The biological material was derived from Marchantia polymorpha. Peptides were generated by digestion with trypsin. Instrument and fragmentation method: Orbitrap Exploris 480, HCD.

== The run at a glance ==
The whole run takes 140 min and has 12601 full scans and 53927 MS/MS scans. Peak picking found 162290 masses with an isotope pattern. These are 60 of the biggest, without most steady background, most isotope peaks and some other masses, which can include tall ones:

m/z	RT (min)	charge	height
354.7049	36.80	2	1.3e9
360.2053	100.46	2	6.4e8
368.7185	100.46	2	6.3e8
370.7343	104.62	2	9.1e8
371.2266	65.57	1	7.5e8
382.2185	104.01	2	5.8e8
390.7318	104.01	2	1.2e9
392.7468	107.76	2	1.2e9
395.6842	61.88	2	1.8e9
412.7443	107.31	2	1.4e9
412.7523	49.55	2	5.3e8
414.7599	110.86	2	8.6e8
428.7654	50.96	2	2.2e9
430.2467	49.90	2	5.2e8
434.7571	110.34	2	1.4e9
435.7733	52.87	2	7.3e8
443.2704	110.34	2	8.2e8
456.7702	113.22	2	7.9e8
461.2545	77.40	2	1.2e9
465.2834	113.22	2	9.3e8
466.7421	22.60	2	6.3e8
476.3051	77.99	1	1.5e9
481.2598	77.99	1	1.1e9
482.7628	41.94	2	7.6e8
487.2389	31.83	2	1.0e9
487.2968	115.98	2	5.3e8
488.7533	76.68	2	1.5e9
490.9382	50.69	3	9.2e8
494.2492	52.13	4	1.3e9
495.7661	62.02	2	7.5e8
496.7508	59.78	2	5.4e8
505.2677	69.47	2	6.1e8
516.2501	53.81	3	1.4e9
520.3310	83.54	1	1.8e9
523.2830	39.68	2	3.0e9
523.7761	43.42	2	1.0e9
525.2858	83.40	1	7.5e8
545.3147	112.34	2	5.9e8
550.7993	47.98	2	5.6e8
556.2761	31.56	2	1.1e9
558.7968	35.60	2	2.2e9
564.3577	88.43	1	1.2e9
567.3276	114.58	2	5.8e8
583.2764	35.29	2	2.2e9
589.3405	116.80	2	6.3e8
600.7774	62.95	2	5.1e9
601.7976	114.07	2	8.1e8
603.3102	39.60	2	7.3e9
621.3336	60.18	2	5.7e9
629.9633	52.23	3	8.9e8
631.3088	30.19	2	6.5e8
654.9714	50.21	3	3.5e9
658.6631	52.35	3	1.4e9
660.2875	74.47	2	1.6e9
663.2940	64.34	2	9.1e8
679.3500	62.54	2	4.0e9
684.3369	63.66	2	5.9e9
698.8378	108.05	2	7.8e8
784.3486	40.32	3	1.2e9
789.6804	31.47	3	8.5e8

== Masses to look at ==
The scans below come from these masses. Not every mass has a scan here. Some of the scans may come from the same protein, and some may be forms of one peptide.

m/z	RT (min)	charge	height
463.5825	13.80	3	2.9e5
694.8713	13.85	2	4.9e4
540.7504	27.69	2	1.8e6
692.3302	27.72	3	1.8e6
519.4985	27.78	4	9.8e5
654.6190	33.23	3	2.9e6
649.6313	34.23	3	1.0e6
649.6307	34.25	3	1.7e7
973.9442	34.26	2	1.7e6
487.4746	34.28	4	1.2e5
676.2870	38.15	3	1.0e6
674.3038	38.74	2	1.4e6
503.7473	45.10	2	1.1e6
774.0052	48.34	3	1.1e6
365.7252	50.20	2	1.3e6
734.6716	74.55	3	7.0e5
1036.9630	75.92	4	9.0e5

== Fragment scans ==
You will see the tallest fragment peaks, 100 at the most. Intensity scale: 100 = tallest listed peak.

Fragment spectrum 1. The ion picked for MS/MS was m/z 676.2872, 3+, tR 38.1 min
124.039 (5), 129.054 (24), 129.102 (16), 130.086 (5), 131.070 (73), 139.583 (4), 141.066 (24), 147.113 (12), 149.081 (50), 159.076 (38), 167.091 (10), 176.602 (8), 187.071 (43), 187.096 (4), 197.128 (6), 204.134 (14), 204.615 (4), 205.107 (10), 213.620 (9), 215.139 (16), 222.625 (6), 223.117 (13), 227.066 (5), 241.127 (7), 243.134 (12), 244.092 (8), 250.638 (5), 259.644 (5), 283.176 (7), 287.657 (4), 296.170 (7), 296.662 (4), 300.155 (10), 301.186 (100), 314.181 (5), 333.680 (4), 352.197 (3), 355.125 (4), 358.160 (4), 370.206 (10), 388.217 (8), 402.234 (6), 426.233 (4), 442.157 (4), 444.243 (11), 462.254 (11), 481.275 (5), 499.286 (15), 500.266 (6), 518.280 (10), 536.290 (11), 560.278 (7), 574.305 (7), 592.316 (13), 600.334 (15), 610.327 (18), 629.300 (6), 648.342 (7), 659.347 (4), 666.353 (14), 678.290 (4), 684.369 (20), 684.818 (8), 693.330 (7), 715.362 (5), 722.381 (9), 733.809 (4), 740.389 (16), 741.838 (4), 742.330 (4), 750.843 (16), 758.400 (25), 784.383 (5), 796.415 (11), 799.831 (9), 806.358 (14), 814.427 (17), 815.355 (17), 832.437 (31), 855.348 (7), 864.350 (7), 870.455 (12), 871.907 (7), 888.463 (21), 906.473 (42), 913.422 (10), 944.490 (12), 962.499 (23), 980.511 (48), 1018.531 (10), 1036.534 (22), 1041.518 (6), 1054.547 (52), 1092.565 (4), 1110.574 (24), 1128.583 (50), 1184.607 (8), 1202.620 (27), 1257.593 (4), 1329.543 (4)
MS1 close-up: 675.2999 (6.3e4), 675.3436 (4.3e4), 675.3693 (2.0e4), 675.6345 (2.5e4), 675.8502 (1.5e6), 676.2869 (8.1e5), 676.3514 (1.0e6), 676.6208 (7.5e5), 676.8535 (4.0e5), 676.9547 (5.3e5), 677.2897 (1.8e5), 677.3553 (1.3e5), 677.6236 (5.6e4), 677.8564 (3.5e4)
Candidate: GEIEDQSEKES[Phospho]DTPTPGK
Reliability: 90%
Alternatives: GEIEDQS[Phospho]EKESDTPTPGK, probability 5%
The fragments leave the site open.
Source protein: 3'-phosphate/5'-hydroxy nucleic acid ligase (AXG93_93s1330, A0A176WT43)
Fragment annotation (top candidate): 129.102 [y1-H2O] | 130.086 [y1-NH3] | 147.113 [y1] | 159.076 [a2] | 187.071 [b2] | 204.134 [y2] | 283.176 [y3-H2O] | 300.155 [b3] | 301.186 [y3] | 358.160 [internal-IED] | 402.234 [y4] | 481.275 [y5-H2O] | 499.286 [y5] | 600.334 [y6] | 629.300 [y12-H3PO4++] | 678.290 [y12++] | 693.330 [y13-H3PO4++] | 715.362 [y7] | 733.809 [y13-NH3++] | 750.843 [y14-H3PO4++] | 784.383 [y8-H3PO4] | 799.831 [y14++] | 855.348 [y15-H2O++] | 864.350 [y15++] | 871.907 [y16-H3PO4++] | 913.422 [y9-H3PO4] | 1041.518 [y10-H3PO4] | 1257.593 [y12-H3PO4] | 1329.543 [b12-H3PO4]

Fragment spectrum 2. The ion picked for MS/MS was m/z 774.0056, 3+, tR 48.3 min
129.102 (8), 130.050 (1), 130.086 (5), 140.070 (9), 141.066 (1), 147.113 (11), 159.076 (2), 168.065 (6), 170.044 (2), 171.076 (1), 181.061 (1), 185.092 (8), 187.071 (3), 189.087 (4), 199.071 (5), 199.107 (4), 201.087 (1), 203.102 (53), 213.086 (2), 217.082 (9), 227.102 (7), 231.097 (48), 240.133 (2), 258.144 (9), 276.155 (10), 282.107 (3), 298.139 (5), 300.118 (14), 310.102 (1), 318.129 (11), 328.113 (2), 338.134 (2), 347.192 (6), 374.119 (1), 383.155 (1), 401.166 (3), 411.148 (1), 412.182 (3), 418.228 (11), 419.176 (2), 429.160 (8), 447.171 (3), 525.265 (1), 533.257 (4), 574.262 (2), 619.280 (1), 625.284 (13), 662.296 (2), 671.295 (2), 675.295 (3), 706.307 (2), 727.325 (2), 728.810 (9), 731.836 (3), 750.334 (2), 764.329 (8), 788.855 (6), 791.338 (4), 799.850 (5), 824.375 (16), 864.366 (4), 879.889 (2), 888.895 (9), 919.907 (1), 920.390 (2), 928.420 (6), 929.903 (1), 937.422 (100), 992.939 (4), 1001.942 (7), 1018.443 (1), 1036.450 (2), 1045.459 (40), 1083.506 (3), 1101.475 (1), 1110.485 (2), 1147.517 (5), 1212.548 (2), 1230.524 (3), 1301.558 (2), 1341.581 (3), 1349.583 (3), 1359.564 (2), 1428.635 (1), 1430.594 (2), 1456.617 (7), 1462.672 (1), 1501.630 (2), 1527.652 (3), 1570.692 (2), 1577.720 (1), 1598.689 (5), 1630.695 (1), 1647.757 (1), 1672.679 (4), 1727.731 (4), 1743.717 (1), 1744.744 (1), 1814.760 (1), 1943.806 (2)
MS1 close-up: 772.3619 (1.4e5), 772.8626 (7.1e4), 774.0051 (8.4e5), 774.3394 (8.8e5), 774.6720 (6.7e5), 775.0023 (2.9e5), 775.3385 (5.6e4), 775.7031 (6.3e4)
Candidate: TESEPEANLSDRAEEEDAAEK
Reliability: 99%
Alternatives: none close
Source protein: 3'-phosphate/5'-hydroxy nucleic acid ligase (AXG93_93s1330, A0A176WT43)
Fragment annotation: 129.102 [y1-H2O] | 130.086 [y1-NH3] | 147.113 [y1] | 159.076 [internal-DA-CO] | 187.071 [internal-DA] | 189.087 [internal-ES-CO] | 199.071 [internal-ES-H2O] | 199.107 [internal-EP-CO] | 201.087 [internal-EA] | 203.102 [a2] | 213.086 [b2-H2O] | 217.082 [internal-ES] | 227.102 [internal-EP] | 231.097 [b2] | 258.144 [y2-H2O] | 276.155 [y2] | 298.139 [internal-PEA] | 300.118 [b3-H2O] | 318.129 [b3] | 347.192 [y3] | 374.119 [internal-EED] | 412.182 [internal-PEAN] | 418.228 [y4] | 419.176 [a4] | 429.160 [b4-H2O] | 447.171 [b4] | 525.265 [internal-PEANL] | 533.257 [y5] | 574.262 [y10++] | 662.296 [y6] | 675.295 [y12++] | 731.836 [y13++] | 788.855 [y14++] | 791.338 [y7] | 824.375 [y15++] | 879.889 [y16-H2O++] | 888.895 [y16++] | 920.390 [y8] | 928.420 [y17-H2O++] | 937.422 [y17++] | 992.939 [y18-H2O++] | 1001.942 [y18++] | 1036.450 [y19-H2O++] | 1045.459 [y19++] | 1101.475 [y20-NH3++] | 1147.517 [y10] | 1349.583 [y12] | 1462.672 [y13] | 1647.757 [y15]

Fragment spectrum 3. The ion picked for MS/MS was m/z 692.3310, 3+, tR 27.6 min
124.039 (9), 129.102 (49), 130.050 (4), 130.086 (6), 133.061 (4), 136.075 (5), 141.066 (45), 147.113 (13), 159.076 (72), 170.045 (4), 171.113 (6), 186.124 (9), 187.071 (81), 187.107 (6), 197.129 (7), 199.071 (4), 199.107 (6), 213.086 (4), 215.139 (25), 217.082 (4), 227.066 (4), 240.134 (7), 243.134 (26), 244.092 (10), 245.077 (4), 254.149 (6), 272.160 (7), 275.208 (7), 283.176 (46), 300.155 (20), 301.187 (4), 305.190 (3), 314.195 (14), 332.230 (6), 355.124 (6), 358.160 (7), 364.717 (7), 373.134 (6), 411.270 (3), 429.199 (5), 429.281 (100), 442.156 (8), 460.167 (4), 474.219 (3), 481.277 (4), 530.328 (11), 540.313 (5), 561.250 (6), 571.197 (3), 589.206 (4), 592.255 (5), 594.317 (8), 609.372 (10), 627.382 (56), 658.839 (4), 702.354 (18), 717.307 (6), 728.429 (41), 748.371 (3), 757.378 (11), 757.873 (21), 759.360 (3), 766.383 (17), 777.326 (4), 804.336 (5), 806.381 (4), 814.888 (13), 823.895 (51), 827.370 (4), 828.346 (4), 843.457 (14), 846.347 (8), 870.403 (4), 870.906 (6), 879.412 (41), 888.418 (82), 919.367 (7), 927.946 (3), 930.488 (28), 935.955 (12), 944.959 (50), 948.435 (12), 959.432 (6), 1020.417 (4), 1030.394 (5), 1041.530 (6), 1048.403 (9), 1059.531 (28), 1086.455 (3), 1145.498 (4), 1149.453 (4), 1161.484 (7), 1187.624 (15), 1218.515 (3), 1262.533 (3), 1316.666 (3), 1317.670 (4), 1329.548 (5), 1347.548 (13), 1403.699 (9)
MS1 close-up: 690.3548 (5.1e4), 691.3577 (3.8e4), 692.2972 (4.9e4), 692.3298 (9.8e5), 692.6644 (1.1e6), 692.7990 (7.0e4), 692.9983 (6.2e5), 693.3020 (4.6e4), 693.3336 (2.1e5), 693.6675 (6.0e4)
Compared with scan 1, the neutral mass is about 48.13 Da heavier. Recurring here: scan 1's b2, b3 and y1. Moved by the same mass, divided by the ion's charge: scan 1's y12++ to 702.354 (y13++ here), y14++ to 823.895 (y15++ here), y15++ to 888.418 (y16++ here).
Candidate: GEIEDQSEKESDTPTPGKK
Reliability: 99%
Alternatives: none close
Source protein: 3'-phosphate/5'-hydroxy nucleic acid ligase (AXG93_93s1330, A0A176WT43)
Fragment annotation: 129.102 [y1-H2O] | 130.086 [y1-NH3] | 147.113 [y1] | 159.076 [a2] | 171.113 [internal-TP-CO] | 186.124 [internal-GK] | 187.071 [b2] | 199.071 [internal-SE-H2O] | 199.107 [internal-TP] | 215.139 [internal-EI-CO] | 217.082 [internal-SE] | 227.066 [internal-ED-H2O] | 243.134 [internal-EI] | 244.092 [internal-DQ] | 245.077 [internal-ED] | 272.160 [a3] | 275.208 [y2] | 283.176 [internal-PGK] | 300.155 [b3] | 305.190 [y6-H2O++] | 314.195 [y6++] | 332.230 [y3] | 355.124 [internal-EDQ-H2O] | 358.160 [internal-IED] | 364.717 [y7++] | 373.134 [internal-EDQ] | 411.270 [y4-H2O] | 429.199 [b4] | 429.281 [y4] | 460.167 [internal-EDQS] | 474.219 [internal-SEKE] | 481.277 [internal-PTPGK] | 530.328 [y5] | 594.317 [y11++] | 609.372 [y6-H2O] | 627.382 [y6] | 658.839 [y12++] | 702.354 [y13++] | 728.429 [y7] | 757.378 [y14-H2O++] | 757.873 [y14-NH3++] | 766.383 [y14++] | 814.888 [y15-H2O++] | 823.895 [y15++] | 843.457 [y8] | 879.412 [y16-H2O++] | 888.418 [y16++] | 930.488 [y9] | 935.955 [y17-H2O++] | 944.959 [y17++] | 1059.531 [y10] | 1145.498 [b10] | 1187.624 [y11] | 1316.666 [y12] | 1317.670 [y12 isotope] | 1329.548 [b12-H2O] | 1347.548 [b12] | 1403.699 [y13]

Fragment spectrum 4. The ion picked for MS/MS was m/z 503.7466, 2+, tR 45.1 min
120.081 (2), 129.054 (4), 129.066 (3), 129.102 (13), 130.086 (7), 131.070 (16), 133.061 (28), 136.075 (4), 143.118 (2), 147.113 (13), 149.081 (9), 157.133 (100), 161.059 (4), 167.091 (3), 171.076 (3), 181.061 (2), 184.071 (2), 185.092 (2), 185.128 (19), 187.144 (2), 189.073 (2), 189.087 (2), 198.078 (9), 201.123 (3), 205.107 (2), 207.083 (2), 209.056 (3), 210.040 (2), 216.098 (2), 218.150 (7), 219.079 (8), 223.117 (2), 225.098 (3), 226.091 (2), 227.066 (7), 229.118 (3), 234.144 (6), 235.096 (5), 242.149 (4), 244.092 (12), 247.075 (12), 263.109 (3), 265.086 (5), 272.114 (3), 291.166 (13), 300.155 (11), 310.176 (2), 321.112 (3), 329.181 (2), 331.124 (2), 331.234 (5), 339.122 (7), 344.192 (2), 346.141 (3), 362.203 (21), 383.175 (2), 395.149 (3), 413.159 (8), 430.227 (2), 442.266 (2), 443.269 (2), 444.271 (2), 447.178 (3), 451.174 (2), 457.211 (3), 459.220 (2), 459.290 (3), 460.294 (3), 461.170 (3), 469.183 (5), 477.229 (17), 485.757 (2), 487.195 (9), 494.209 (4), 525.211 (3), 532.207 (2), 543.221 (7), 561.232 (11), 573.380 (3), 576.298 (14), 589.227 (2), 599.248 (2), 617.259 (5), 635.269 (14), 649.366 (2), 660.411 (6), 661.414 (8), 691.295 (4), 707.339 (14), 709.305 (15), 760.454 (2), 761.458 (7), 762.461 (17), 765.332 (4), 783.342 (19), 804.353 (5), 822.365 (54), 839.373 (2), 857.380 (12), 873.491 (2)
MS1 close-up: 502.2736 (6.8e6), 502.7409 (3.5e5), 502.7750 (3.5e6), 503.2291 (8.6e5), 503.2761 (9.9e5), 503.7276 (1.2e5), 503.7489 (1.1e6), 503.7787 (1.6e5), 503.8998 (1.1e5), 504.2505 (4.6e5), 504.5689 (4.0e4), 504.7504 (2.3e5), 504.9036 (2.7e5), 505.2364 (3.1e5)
Candidate: AIDMVDAGSK
Reliability: 99%
Alternatives: none close
Source protein: 3'-phosphate/5'-hydroxy nucleic acid ligase (AXG93_93s1330, A0A176WT43)
Fragment annotation: 129.066 [internal-AG] | 129.102 [y1-H2O] | 130.086 [y1-NH3] | 147.113 [y1] | 157.133 [a2] | 185.128 [b2] | 201.123 [internal-ID-CO] | 216.098 [internal-AGS] | 219.079 [internal-DM-CO] | 229.118 [internal-ID] | 234.144 [y2] | 244.092 [internal-DAG] | 247.075 [internal-DM] | 291.166 [y3] | 300.155 [b3] | 331.124 [internal-DAGS] | 344.192 [y4-H2O] | 346.141 [internal-DMV] | 362.203 [y4] | 459.220 [y5-H2O] | 461.170 [internal-DMVD] | 477.229 [y5] | 576.298 [y6] | 707.339 [y7] | 804.353 [y8-H2O] | 822.365 [y8]

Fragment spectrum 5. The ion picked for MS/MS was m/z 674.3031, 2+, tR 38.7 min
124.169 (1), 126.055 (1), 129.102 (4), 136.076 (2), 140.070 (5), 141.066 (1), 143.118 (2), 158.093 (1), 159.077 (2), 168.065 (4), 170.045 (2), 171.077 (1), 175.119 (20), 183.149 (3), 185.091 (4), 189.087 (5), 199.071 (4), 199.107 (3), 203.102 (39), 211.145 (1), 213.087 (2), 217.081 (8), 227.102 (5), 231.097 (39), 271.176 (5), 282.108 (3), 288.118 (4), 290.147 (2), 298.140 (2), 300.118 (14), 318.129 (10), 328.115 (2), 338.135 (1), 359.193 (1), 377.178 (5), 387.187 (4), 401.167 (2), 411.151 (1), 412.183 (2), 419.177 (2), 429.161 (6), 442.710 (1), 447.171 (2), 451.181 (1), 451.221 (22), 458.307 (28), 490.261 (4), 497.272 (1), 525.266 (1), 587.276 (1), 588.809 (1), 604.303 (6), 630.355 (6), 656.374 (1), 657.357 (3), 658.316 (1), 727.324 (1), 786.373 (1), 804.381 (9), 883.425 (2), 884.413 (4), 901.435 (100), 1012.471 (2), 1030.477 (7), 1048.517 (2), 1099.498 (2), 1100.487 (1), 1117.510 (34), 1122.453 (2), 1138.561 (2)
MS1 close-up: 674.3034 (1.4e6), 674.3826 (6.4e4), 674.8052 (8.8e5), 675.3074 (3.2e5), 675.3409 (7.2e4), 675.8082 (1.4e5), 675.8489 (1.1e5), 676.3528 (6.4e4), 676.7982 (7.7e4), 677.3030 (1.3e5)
Relative to scan 2, the neutral mass is about 972.40 Da lighter. The peaks in common include scan 2's b2, b3 and b4. Shifted by that mass, divided by the ion's charge: scan 2's y10 to 175.119 (y1 here), y12 to 377.178 (y3 here), y13 to 490.261 (y4 here), y17++ to 451.221 (y8++ here).
Candidate: TESEPEANLSDR
Reliability: 99%
Alternatives: none close
Source protein: 3'-phosphate/5'-hydroxy nucleic acid ligase (AXG93_93s1330, A0A176WT43)
Fragment annotation: 158.093 [y1-NH3] | 175.119 [y1] | 189.087 [internal-ES-CO] | 199.071 [internal-ES-H2O] | 199.107 [internal-EP-CO] | 203.102 [a2] | 213.087 [b2-H2O] | 217.081 [internal-ES] | 227.102 [internal-EP] | 231.097 [b2] | 290.147 [y2] | 298.140 [internal-PEA] | 300.118 [b3-H2O] | 318.129 [b3] | 377.178 [y3] | 412.183 [internal-PEAN] | 419.177 [a4] | 429.161 [b4-H2O] | 442.710 [y8-NH3++] | 447.171 [b4] | 451.221 [y8++] | 490.261 [y4] | 525.266 [internal-PEANL] | 587.276 [y5-NH3] | 604.303 [y5] | 658.316 [y6-NH3] | 786.373 [y7-H2O] | 804.381 [y7] | 883.425 [y8-H2O] | 884.413 [y8-NH3] | 901.435 [y8] | 1012.471 [y9-H2O] | 1030.477 [y9] | 1099.498 [y10-H2O] | 1100.487 [y10-NH3] | 1117.510 [y10]

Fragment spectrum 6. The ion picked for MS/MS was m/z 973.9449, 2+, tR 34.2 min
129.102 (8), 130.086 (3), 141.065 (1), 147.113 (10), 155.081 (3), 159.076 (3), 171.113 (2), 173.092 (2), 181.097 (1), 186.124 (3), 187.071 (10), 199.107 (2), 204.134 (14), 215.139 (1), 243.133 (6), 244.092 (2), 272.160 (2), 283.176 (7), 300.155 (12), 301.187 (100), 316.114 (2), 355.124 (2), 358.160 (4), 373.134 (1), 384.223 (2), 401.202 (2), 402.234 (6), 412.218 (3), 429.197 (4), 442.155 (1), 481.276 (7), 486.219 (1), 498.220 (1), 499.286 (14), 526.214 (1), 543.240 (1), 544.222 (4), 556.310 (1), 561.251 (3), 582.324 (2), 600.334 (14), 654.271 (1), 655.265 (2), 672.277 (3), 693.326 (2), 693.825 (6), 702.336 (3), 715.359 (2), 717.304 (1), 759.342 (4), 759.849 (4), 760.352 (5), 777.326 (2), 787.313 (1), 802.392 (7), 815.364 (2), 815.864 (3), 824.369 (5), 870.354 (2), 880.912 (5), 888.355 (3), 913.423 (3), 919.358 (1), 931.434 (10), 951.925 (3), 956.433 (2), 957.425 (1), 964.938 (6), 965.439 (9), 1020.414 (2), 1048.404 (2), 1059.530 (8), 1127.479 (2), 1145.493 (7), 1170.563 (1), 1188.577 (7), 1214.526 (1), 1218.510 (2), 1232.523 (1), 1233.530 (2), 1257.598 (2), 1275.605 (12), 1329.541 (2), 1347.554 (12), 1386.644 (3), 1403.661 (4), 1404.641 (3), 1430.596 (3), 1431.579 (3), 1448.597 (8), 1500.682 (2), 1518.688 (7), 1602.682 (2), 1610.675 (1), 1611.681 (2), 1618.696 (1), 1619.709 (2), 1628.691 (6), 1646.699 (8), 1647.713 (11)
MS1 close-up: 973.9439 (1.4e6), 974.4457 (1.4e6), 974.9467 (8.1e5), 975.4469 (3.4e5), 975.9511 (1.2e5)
Against scan 1, this peptide measures about 79.96 Da lighter. Recurring here: that scan's b3, y1, y2, y3, y4, y5, y6 and y7. Shifted by that mass, divided by the ion's charge: scan 1's y14++ to 759.849, y15++ to 824.369.
Candidate: GEIEDQSEKESDTPTPGK
Reliability: 99%
Alternatives: none close
Source protein: 3'-phosphate/5'-hydroxy nucleic acid ligase (AXG93_93s1330, A0A176WT43)
Fragment annotation: 129.102 [y1-H2O] | 130.086 [y1-NH3] | 147.113 [y1] | 155.081 [internal-PG] | 159.076 [a2] | 171.113 [internal-TP-CO] | 181.097 [internal-TP-H2O] | 186.124 [y2-H2O] | 187.071 [b2] | 199.107 [internal-TP] | 204.134 [y2] | 215.139 [internal-EI-CO] | 243.133 [internal-EI] | 244.092 [internal-DQ] | 272.160 [a3] | 283.176 [y3-H2O] | 300.155 [b3] | 301.187 [y3] | 355.124 [internal-EDQ-H2O] | 358.160 [internal-IED] | 373.134 [internal-EDQ] | 384.223 [y4-H2O] | 401.202 [a4] | 402.234 [y4] | 429.197 [b4] | 481.276 [y5-H2O] | 486.219 [internal-IEDQ] | 499.286 [y5] | 526.214 [b5-H2O] | 544.222 [b5] | 582.324 [y6-H2O] | 600.334 [y6] | 654.271 [b6-H2O] | 672.277 [b6] | 693.326 [y13-H2O++] | 693.825 [y13-NH3++] | 702.336 [y13++] | 715.359 [y7] | 759.849 [y14++] | 760.352 [y14++ isotope] | 802.392 [y8] | 815.364 [y15-H2O++] | 815.864 [y15-NH3++] | 824.369 [y15++] | 870.354 [b8-H2O] | 880.912 [y16++] | 888.355 [b8] | 913.423 [y9-H2O] | 931.434 [y9] | 964.938 [prec-H2O++] | 965.439 [prec-H2O++ isotope] | 1059.530 [y10] | 1127.479 [b10-H2O] | 1145.493 [b10] | 1170.563 [y11-H2O] | 1188.577 [y11] | 1232.523 [b11] | 1233.530 [b11 isotope] | 1257.598 [y12-H2O] | 1275.605 [y12] | 1329.541 [b12-H2O] | 1347.554 [b12] | 1386.644 [y13-NH3] | 1403.661 [y13] | 1430.596 [b13-H2O] | 1431.579 [b13-NH3] | 1448.597 [b13] | 1500.682 [y14-H2O] | 1518.688 [y14] | 1618.696 [a15] | 1619.709 [a15 isotope] | 1628.691 [b15-H2O] | 1646.699 [b15] | 1647.713 [b15 isotope]

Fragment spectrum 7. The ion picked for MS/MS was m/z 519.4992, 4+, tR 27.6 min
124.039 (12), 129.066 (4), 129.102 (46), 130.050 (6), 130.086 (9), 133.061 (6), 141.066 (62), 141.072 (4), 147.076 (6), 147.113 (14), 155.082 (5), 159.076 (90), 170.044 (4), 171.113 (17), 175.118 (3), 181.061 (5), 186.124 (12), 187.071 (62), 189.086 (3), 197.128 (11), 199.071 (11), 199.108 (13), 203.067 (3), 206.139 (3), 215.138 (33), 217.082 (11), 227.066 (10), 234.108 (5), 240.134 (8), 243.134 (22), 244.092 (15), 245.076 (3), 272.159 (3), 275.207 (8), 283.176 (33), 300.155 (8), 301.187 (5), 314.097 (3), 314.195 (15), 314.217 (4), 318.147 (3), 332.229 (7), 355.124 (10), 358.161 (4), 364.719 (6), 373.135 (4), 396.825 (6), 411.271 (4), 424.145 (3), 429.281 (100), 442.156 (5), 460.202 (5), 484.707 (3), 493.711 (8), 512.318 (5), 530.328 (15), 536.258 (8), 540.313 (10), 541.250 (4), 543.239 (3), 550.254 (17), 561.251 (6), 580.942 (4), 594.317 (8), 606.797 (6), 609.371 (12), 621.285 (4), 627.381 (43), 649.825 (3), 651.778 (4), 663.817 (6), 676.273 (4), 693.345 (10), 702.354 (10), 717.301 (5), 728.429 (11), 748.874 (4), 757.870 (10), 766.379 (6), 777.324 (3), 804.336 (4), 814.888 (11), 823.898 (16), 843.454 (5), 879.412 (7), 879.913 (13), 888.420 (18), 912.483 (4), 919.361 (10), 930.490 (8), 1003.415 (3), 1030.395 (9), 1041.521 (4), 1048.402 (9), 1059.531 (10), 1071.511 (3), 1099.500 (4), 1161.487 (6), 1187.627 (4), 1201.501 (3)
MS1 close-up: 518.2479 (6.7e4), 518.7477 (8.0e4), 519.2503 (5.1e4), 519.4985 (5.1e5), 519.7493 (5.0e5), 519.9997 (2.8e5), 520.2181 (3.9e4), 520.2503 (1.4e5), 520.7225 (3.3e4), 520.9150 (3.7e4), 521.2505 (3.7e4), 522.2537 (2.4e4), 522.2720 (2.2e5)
The same neutral mass as scan 3, in a different charge state and at about the same time. The peaks in common include that scan's y9, y10, y11, y11++, y13++, y14++, y15++ and y16++.
Candidate: GEIEDQSEKESDTPTPGKK
Reliability: 99%
Alternatives: none close
Source protein: 3'-phosphate/5'-hydroxy nucleic acid ligase (AXG93_93s1330, A0A176WT43)
Fragment annotation: 129.102 [y1-H2O] | 130.086 [y1-NH3] | 147.113 [y1] | 155.082 [internal-PG] | 159.076 [a2] | 171.113 [internal-TP-CO] | 186.124 [internal-GK] | 187.071 [b2] | 189.086 [internal-SE-CO] | 199.071 [internal-SE-H2O] | 199.108 [internal-TP] | 203.067 [internal-SD] | 215.138 [internal-EI-CO] | 217.082 [internal-SE] | 227.066 [internal-ED-H2O] | 243.134 [internal-EI] | 244.092 [internal-DQ] | 245.076 [internal-ED] | 272.159 [a3] | 275.207 [y2] | 283.176 [internal-PGK] | 300.155 [b3] | 314.195 [y6++] | 314.217 [y3-H2O] | 332.229 [y3] | 355.124 [internal-EDQ-H2O] | 358.161 [internal-IED] | 364.719 [y7++] | 373.135 [internal-EDQ] | 411.271 [y4-H2O] | 429.281 [y4] | 460.202 [internal-KESD] | 512.318 [y5-H2O] | 530.328 [y5] | 594.317 [y11++] | 609.371 [y6-H2O] | 627.381 [y6] | 693.345 [y13-H2O++] | 702.354 [y13++] | 728.429 [y7] | 757.870 [y14-NH3++] | 766.379 [y14++] | 814.888 [y15-H2O++] | 823.898 [y15++] | 843.454 [y8] | 879.412 [y16-H2O++] | 879.913 [y16-NH3++] | 888.420 [y16++] | 912.483 [y9-H2O] | 930.490 [y9] | 1041.521 [y10-H2O] | 1059.531 [y10] | 1187.627 [y11]

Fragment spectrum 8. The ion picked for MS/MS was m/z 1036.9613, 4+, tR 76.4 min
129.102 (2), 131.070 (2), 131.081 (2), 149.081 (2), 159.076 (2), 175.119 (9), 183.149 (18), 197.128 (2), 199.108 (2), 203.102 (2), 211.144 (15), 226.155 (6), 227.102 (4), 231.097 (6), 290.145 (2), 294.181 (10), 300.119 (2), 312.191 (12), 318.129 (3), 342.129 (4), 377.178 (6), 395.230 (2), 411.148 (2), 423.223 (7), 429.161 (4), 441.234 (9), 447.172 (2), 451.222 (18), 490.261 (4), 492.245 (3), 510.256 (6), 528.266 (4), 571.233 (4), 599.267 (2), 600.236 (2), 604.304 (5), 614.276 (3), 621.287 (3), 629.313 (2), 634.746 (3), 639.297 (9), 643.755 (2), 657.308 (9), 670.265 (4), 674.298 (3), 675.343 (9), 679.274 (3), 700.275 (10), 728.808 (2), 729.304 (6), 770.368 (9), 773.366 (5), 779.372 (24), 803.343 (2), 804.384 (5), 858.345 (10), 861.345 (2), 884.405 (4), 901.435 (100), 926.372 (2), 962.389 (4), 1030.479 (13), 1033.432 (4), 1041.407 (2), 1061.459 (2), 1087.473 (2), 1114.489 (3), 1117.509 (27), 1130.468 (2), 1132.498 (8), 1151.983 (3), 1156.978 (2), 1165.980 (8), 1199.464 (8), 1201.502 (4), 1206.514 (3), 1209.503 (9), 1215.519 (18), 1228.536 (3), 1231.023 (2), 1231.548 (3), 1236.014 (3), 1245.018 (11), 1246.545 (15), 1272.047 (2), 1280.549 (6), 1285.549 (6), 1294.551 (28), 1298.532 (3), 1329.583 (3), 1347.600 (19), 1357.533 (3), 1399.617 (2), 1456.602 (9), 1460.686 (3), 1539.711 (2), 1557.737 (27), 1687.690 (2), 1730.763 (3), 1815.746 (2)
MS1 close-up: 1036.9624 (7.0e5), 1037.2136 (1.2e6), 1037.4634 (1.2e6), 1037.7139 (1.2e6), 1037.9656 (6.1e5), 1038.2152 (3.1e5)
Compared with scan 5, the neutral mass is about 2797.22 Da heavier. Shared peaks include that scan's y3, y4, y5, y7, y8, y8++, y9 and y10.
Candidate: SAPKDDDEPEDSAVTEEKETEDAVPLTESEPEANLSDR
Reliability: 99%
Alternatives: none close
Source protein: 3'-phosphate/5'-hydroxy nucleic acid ligase (AXG93_93s1330, A0A176WT43)
Fragment annotation: 131.081 [a2] | 159.076 [b2] | 175.119 [y1] | 183.149 [internal-PL-CO] | 197.128 [internal-VP] | 199.108 [internal-EP-CO] | 203.102 [internal-TE-CO] | 211.144 [internal-PL] | 226.155 [internal-PK] | 227.102 [internal-EP] | 231.097 [internal-TE] | 290.145 [y2] | 294.181 [internal-PLT-H2O] | 300.119 [internal-TES-H2O] | 312.191 [internal-PLT] | 318.129 [internal-TES] | 342.129 [internal-DEP] | 377.178 [y3] | 429.161 [internal-PEDS] | 441.234 [internal-PLTE] | 447.172 [internal-TESE] | 451.222 [y8++] | 490.261 [y4] | 528.266 [internal-PLTES] | 571.233 [internal-PKDDD] | 599.267 [internal-PEDSAV] | 600.236 [b11++] | 604.304 [y5] | 614.276 [b6] | 634.746 [b12-H2O++] | 643.755 [b12++] | 657.308 [internal-PLTESE] | 670.265 [b13-H2O++] | 674.298 [y12++] | 675.343 [y6] | 679.274 [b13++] | 700.275 [internal-PKDDDE] | 728.808 [b14++] | 729.304 [b7] | 770.368 [y14-H2O++] | 779.372 [y14++] | 804.384 [y7] | 858.345 [b8] | 884.405 [y8-NH3] | 901.435 [y8] | 1030.479 [y9] | 1087.473 [b20++] | 1114.489 [b31+++] | 1117.509 [y10] | 1151.983 [b21++] | 1199.464 [b11] | 1209.503 [b22++] | 1228.536 [y11-H2O] | 1236.014 [b23-H2O++] | 1245.018 [b23++] | 1246.545 [y11] | 1285.549 [b24-H2O++] | 1294.551 [b24++] | 1329.583 [y36+++] | 1347.600 [y12] | 1357.533 [b13] | 1399.617 [b26++] | 1456.602 [b14] | 1460.686 [y13] | 1557.737 [y14] | 1815.746 [b17]

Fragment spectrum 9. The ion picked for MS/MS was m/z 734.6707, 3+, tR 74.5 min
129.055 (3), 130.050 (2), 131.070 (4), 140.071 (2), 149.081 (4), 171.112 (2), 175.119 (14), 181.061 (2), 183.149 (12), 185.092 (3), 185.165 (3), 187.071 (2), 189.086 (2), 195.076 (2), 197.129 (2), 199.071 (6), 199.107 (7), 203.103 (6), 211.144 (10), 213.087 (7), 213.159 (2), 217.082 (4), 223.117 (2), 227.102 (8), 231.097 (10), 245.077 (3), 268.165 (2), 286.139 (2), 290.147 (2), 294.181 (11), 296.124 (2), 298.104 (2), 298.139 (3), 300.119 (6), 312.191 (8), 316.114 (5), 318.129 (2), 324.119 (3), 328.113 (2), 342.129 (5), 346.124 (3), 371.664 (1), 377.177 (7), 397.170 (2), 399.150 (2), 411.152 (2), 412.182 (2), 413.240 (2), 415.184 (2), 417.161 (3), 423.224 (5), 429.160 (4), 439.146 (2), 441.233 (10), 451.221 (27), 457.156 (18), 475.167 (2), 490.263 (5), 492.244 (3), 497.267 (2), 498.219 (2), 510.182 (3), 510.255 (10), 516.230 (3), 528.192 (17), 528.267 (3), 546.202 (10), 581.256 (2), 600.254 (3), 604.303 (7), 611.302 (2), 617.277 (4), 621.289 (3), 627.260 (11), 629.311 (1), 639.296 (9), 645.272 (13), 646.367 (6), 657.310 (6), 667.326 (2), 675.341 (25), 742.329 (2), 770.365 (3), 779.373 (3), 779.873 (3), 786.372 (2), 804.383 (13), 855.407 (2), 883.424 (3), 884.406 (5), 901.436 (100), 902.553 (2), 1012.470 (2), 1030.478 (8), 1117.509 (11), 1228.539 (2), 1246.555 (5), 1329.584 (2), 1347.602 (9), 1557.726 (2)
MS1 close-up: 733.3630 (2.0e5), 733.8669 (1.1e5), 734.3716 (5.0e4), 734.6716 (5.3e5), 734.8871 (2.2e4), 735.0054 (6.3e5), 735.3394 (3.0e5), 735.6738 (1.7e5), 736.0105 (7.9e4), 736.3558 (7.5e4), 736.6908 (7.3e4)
Compared with scan 5, this peptide measures about 854.40 Da heavier. The peaks in common include that scan's y3, y4, y5, y7, y8, y8++, y9 and y10.
Candidate: ETEDAVPLTESEPEANLSDR
Reliability: 99%
Alternatives: none close
Source protein: 3'-phosphate/5'-hydroxy nucleic acid ligase (AXG93_93s1330, A0A176WT43)
Fragment annotation: 171.112 [internal-AV] | 175.119 [y1] | 183.149 [internal-PL-CO] | 187.071 [internal-DA] | 189.086 [internal-ES-CO] | 197.129 [internal-VP] | 199.071 [internal-ES-H2O] | 199.107 [internal-EP-CO] | 203.103 [a2] | 211.144 [internal-PL] | 213.087 [b2-H2O] | 217.082 [internal-ES] | 227.102 [internal-EP] | 231.097 [b2] | 245.077 [internal-ED] | 268.165 [internal-AVP] | 286.139 [internal-DAV] | 290.147 [y2] | 294.181 [internal-PLT-H2O] | 298.104 [internal-EDA-H2O] | 298.139 [internal-PEA] | 300.119 [internal-TES-H2O] | 312.191 [internal-PLT] | 316.114 [internal-EDA] | 318.129 [internal-TES] | 328.113 [internal-TED-H2O] | 342.129 [b3-H2O] | 346.124 [internal-TED] | 377.177 [y3] | 412.182 [internal-PEAN] | 415.184 [internal-EDAV] | 417.161 [internal-TEDA] | 441.233 [internal-PLTE] | 451.221 [y8++] | 457.156 [b4-H2O] | 475.167 [b4] | 490.263 [y4] | 528.192 [b5-H2O] | 528.267 [internal-PLTES] | 546.202 [b5] | 604.303 [y5] | 617.277 [a6] | 627.260 [b6-H2O] | 645.272 [b6] | 657.310 [internal-PLTESE] | 675.341 [y6] | 742.329 [b7] | 770.365 [y14-H2O++] | 779.373 [y14++] | 779.873 [y14++ isotope] | 786.372 [y7-H2O] | 804.383 [y7] | 855.407 [b8] | 883.424 [y8-H2O] | 884.406 [y8-NH3] | 901.436 [y8] | 1012.470 [y9-H2O] | 1030.478 [y9] | 1117.509 [y10] | 1228.539 [y11-H2O] | 1246.555 [y11] | 1329.584 [y12-H2O] | 1347.602 [y12] | 1557.726 [y14]

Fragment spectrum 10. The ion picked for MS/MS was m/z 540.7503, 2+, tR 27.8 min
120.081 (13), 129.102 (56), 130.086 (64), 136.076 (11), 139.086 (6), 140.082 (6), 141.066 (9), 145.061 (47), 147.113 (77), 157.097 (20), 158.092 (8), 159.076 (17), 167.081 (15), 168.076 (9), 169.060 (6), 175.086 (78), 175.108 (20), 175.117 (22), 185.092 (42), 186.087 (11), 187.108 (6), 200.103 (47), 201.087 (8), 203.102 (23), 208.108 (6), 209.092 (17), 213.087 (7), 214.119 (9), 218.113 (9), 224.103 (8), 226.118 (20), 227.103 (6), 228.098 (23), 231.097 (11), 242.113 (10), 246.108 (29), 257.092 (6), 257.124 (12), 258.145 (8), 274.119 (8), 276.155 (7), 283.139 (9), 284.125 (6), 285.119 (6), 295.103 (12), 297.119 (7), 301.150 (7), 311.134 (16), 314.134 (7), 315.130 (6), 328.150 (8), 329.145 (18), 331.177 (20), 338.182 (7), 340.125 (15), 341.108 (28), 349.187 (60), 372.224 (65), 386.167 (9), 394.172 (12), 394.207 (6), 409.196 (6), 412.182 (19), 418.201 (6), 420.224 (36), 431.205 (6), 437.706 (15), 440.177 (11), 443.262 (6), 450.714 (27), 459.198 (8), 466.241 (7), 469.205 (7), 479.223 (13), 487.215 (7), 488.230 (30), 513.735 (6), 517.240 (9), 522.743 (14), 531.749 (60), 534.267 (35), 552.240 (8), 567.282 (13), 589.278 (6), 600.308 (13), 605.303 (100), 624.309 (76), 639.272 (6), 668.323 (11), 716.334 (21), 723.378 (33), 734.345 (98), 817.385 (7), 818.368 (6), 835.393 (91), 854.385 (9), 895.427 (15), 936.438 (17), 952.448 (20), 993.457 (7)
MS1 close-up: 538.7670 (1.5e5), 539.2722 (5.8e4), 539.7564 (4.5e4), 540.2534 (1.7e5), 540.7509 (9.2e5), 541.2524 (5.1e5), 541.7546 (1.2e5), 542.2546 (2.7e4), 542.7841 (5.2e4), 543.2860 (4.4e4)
Candidate: no confident match

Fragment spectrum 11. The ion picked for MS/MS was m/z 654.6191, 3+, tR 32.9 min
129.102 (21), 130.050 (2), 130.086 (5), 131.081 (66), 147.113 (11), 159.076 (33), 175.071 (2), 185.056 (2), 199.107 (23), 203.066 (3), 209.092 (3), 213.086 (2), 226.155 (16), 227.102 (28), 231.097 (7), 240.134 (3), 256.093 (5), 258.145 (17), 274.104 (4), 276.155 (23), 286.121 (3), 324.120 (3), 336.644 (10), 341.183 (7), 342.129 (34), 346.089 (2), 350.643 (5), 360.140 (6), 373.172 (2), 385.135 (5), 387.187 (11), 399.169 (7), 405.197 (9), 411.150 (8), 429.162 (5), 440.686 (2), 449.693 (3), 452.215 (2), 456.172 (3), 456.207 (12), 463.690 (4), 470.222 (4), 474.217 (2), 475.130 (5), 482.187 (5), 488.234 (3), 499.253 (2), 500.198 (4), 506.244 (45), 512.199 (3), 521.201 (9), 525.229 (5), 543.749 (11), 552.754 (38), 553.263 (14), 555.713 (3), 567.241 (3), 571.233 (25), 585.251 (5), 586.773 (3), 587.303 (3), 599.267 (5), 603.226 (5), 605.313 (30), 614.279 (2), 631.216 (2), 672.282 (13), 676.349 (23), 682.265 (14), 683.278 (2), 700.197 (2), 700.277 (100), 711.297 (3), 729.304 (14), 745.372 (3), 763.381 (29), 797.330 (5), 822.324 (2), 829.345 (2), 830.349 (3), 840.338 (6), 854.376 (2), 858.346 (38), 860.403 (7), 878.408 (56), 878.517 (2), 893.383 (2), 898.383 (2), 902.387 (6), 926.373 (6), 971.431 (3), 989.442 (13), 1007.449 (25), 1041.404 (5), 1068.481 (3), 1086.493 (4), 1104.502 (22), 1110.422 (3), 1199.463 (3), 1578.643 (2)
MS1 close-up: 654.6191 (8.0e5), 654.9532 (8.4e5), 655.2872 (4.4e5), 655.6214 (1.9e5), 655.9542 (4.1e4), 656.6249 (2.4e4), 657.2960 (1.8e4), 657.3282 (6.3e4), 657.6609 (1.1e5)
Against scan 8, this peptide measures about 2182.98 Da lighter. Recurring here: that scan's b2, b6, b7, b8 and b11.
Candidate: SAPKDDDEPEDSAVTEEK
Reliability: 99%
Alternatives: none close
Source protein: 3'-phosphate/5'-hydroxy nucleic acid ligase (AXG93_93s1330, A0A176WT43)
Fragment annotation: 129.102 [y1-H2O] | 130.086 [y1-NH3] | 131.081 [a2] | 147.113 [y1] | 159.076 [b2] | 175.071 [internal-DS-CO] | 185.056 [internal-DS-H2O] | 199.107 [internal-EP-CO] | 203.066 [internal-DS] | 209.092 [internal-EP-H2O] | 213.086 [internal-TE-H2O] | 226.155 [internal-PK] | 227.102 [internal-EP] | 231.097 [internal-TE] | 256.093 [internal-DSA-H2O] | 258.145 [y2-H2O] | 274.104 [internal-DSA] | 276.155 [y2] | 324.120 [internal-DEP-H2O] | 341.183 [internal-PKD] | 342.129 [internal-DEP] | 346.089 [internal-DDD] | 360.140 [internal-TEE] | 373.172 [internal-DSAV] | 387.187 [y3-H2O] | 405.197 [y3] | 429.162 [internal-PEDS] | 456.207 [internal-PKDD] | 475.130 [internal-DDDE] | 488.234 [y4-H2O] | 499.253 [b5] | 500.198 [internal-PEDSA] | 506.244 [y4] | 543.749 [y10-H2O++] | 552.754 [y10++] | 571.233 [internal-PKDDD] | 587.303 [y5-H2O] | 599.267 [internal-PEDSAV] | 605.313 [y5] | 614.279 [b6] | 676.349 [y6] | 700.277 [internal-PKDDDE] | 711.297 [b7-H2O] | 729.304 [b7] | 745.372 [y7-H2O] | 763.381 [y7] | 830.349 [a8] | 840.338 [b8-H2O] | 858.346 [b8] | 860.403 [y8-H2O] | 878.408 [y8] | 893.383 [y16-H2O++] | 902.387 [y16++] | 989.442 [y9-H2O] | 1007.449 [y9] | 1086.493 [y10-H2O] | 1104.502 [y10] | 1199.463 [b11]

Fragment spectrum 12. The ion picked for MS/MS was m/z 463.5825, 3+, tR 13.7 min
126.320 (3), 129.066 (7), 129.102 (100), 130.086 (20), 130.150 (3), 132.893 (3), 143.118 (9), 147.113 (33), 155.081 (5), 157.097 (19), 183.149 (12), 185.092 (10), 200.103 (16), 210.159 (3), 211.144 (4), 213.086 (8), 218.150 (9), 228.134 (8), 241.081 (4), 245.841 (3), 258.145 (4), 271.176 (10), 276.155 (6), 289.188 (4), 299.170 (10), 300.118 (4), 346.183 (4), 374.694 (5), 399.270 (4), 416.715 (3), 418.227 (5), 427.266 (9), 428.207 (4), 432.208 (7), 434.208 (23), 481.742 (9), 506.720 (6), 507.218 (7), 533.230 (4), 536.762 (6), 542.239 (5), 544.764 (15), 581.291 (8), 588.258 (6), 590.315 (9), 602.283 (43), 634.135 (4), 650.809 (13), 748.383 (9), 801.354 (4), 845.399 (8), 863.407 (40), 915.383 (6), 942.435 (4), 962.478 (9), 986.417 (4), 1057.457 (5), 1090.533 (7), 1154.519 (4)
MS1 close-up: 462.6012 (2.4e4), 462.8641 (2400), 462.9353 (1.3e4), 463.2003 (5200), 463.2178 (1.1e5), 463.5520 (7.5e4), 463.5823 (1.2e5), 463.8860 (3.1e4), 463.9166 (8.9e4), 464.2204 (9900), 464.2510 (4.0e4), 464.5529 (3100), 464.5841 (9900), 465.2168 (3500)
Candidate: KVAGAVN[Deamidated]GTKGEEK
Reliability: 99%
Alternatives: none close
Source protein: 3'-phosphate/5'-hydroxy nucleic acid ligase (AXG93_93s1330, A0A176WT43)
Fragment annotation: 129.102 [y1-H2O] | 130.086 [y1-NH3] | 147.113 [y1] | 200.103 [internal-AGA] | 210.159 [b2-H2O] | 211.144 [b2-NH3] | 228.134 [internal-VAG] | 258.145 [y2-H2O] | 276.155 [y2] | 299.170 [internal-VAGA] | 346.183 [y6++] | 374.694 [y7++] | 399.270 [a5] | 427.266 [b5] | 432.208 [y8++] | 481.742 [y9++] | 536.762 [y11-H2O++] | 581.291 [y12++] | 590.315 [y5] | 748.383 [y7] | 845.399 [y8-H2O] | 863.407 [y8] | 962.478 [y9] | 1090.533 [y11]

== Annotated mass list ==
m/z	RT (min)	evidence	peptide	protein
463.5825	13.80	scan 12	KVAGAVN[Deamidated]GTKGEEK	3'-phosphate/5'-hydroxy nucleic acid ligase (A0A176WT43)
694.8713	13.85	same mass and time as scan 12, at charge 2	KVAGAVN[Deamidated]GTKGEEK	3'-phosphate/5'-hydroxy nucleic acid ligase (A0A176WT43)
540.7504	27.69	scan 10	unassigned	-
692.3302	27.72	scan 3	GEIEDQSEKESDTPTPGKK	3'-phosphate/5'-hydroxy nucleic acid ligase (A0A176WT43)
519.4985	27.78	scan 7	GEIEDQSEKESDTPTPGKK	3'-phosphate/5'-hydroxy nucleic acid ligase (A0A176WT43)
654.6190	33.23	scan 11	SAPKDDDEPEDSAVTEEK	3'-phosphate/5'-hydroxy nucleic acid ligase (A0A176WT43)
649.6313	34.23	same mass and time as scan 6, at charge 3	GEIEDQSEKESDTPTPGK	3'-phosphate/5'-hydroxy nucleic acid ligase (A0A176WT43)
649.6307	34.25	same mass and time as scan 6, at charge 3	GEIEDQSEKESDTPTPGK	3'-phosphate/5'-hydroxy nucleic acid ligase (A0A176WT43)
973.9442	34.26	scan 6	GEIEDQSEKESDTPTPGK	3'-phosphate/5'-hydroxy nucleic acid ligase (A0A176WT43)
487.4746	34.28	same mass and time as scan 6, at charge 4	GEIEDQSEKESDTPTPGK	3'-phosphate/5'-hydroxy nucleic acid ligase (A0A176WT43)
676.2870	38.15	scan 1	GEIEDQSEKES[Phospho]DTPTPGK (site uncertain)	3'-phosphate/5'-hydroxy nucleic acid ligase (A0A176WT43)
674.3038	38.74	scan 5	TESEPEANLSDR	3'-phosphate/5'-hydroxy nucleic acid ligase (A0A176WT43)
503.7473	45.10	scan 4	AIDMVDAGSK	3'-phosphate/5'-hydroxy nucleic acid ligase (A0A176WT43)
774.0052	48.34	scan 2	TESEPEANLSDRAEEEDAAEK	3'-phosphate/5'-hydroxy nucleic acid ligase (A0A176WT43)
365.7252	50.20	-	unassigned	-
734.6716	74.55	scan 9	ETEDAVPLTESEPEANLSDR	3'-phosphate/5'-hydroxy nucleic acid ligase (A0A176WT43)
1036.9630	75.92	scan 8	SAPKDDDEPEDSAVTEEKETEDAVPLTESEPEANLSDR	3'-phosphate/5'-hydroxy nucleic acid ligase (A0A176WT43)

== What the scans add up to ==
- Scans 1, 2, 3, 4, 5, 6, 7, 8, 9, 11 and 12: 9 peptides of 3'-phosphate/5'-hydroxy nucleic acid ligase (AXG93_93s1330, A0A176WT43). These scans cover residues 566-575, 661-707, 739-752 and 765-783 of its 1488 residues.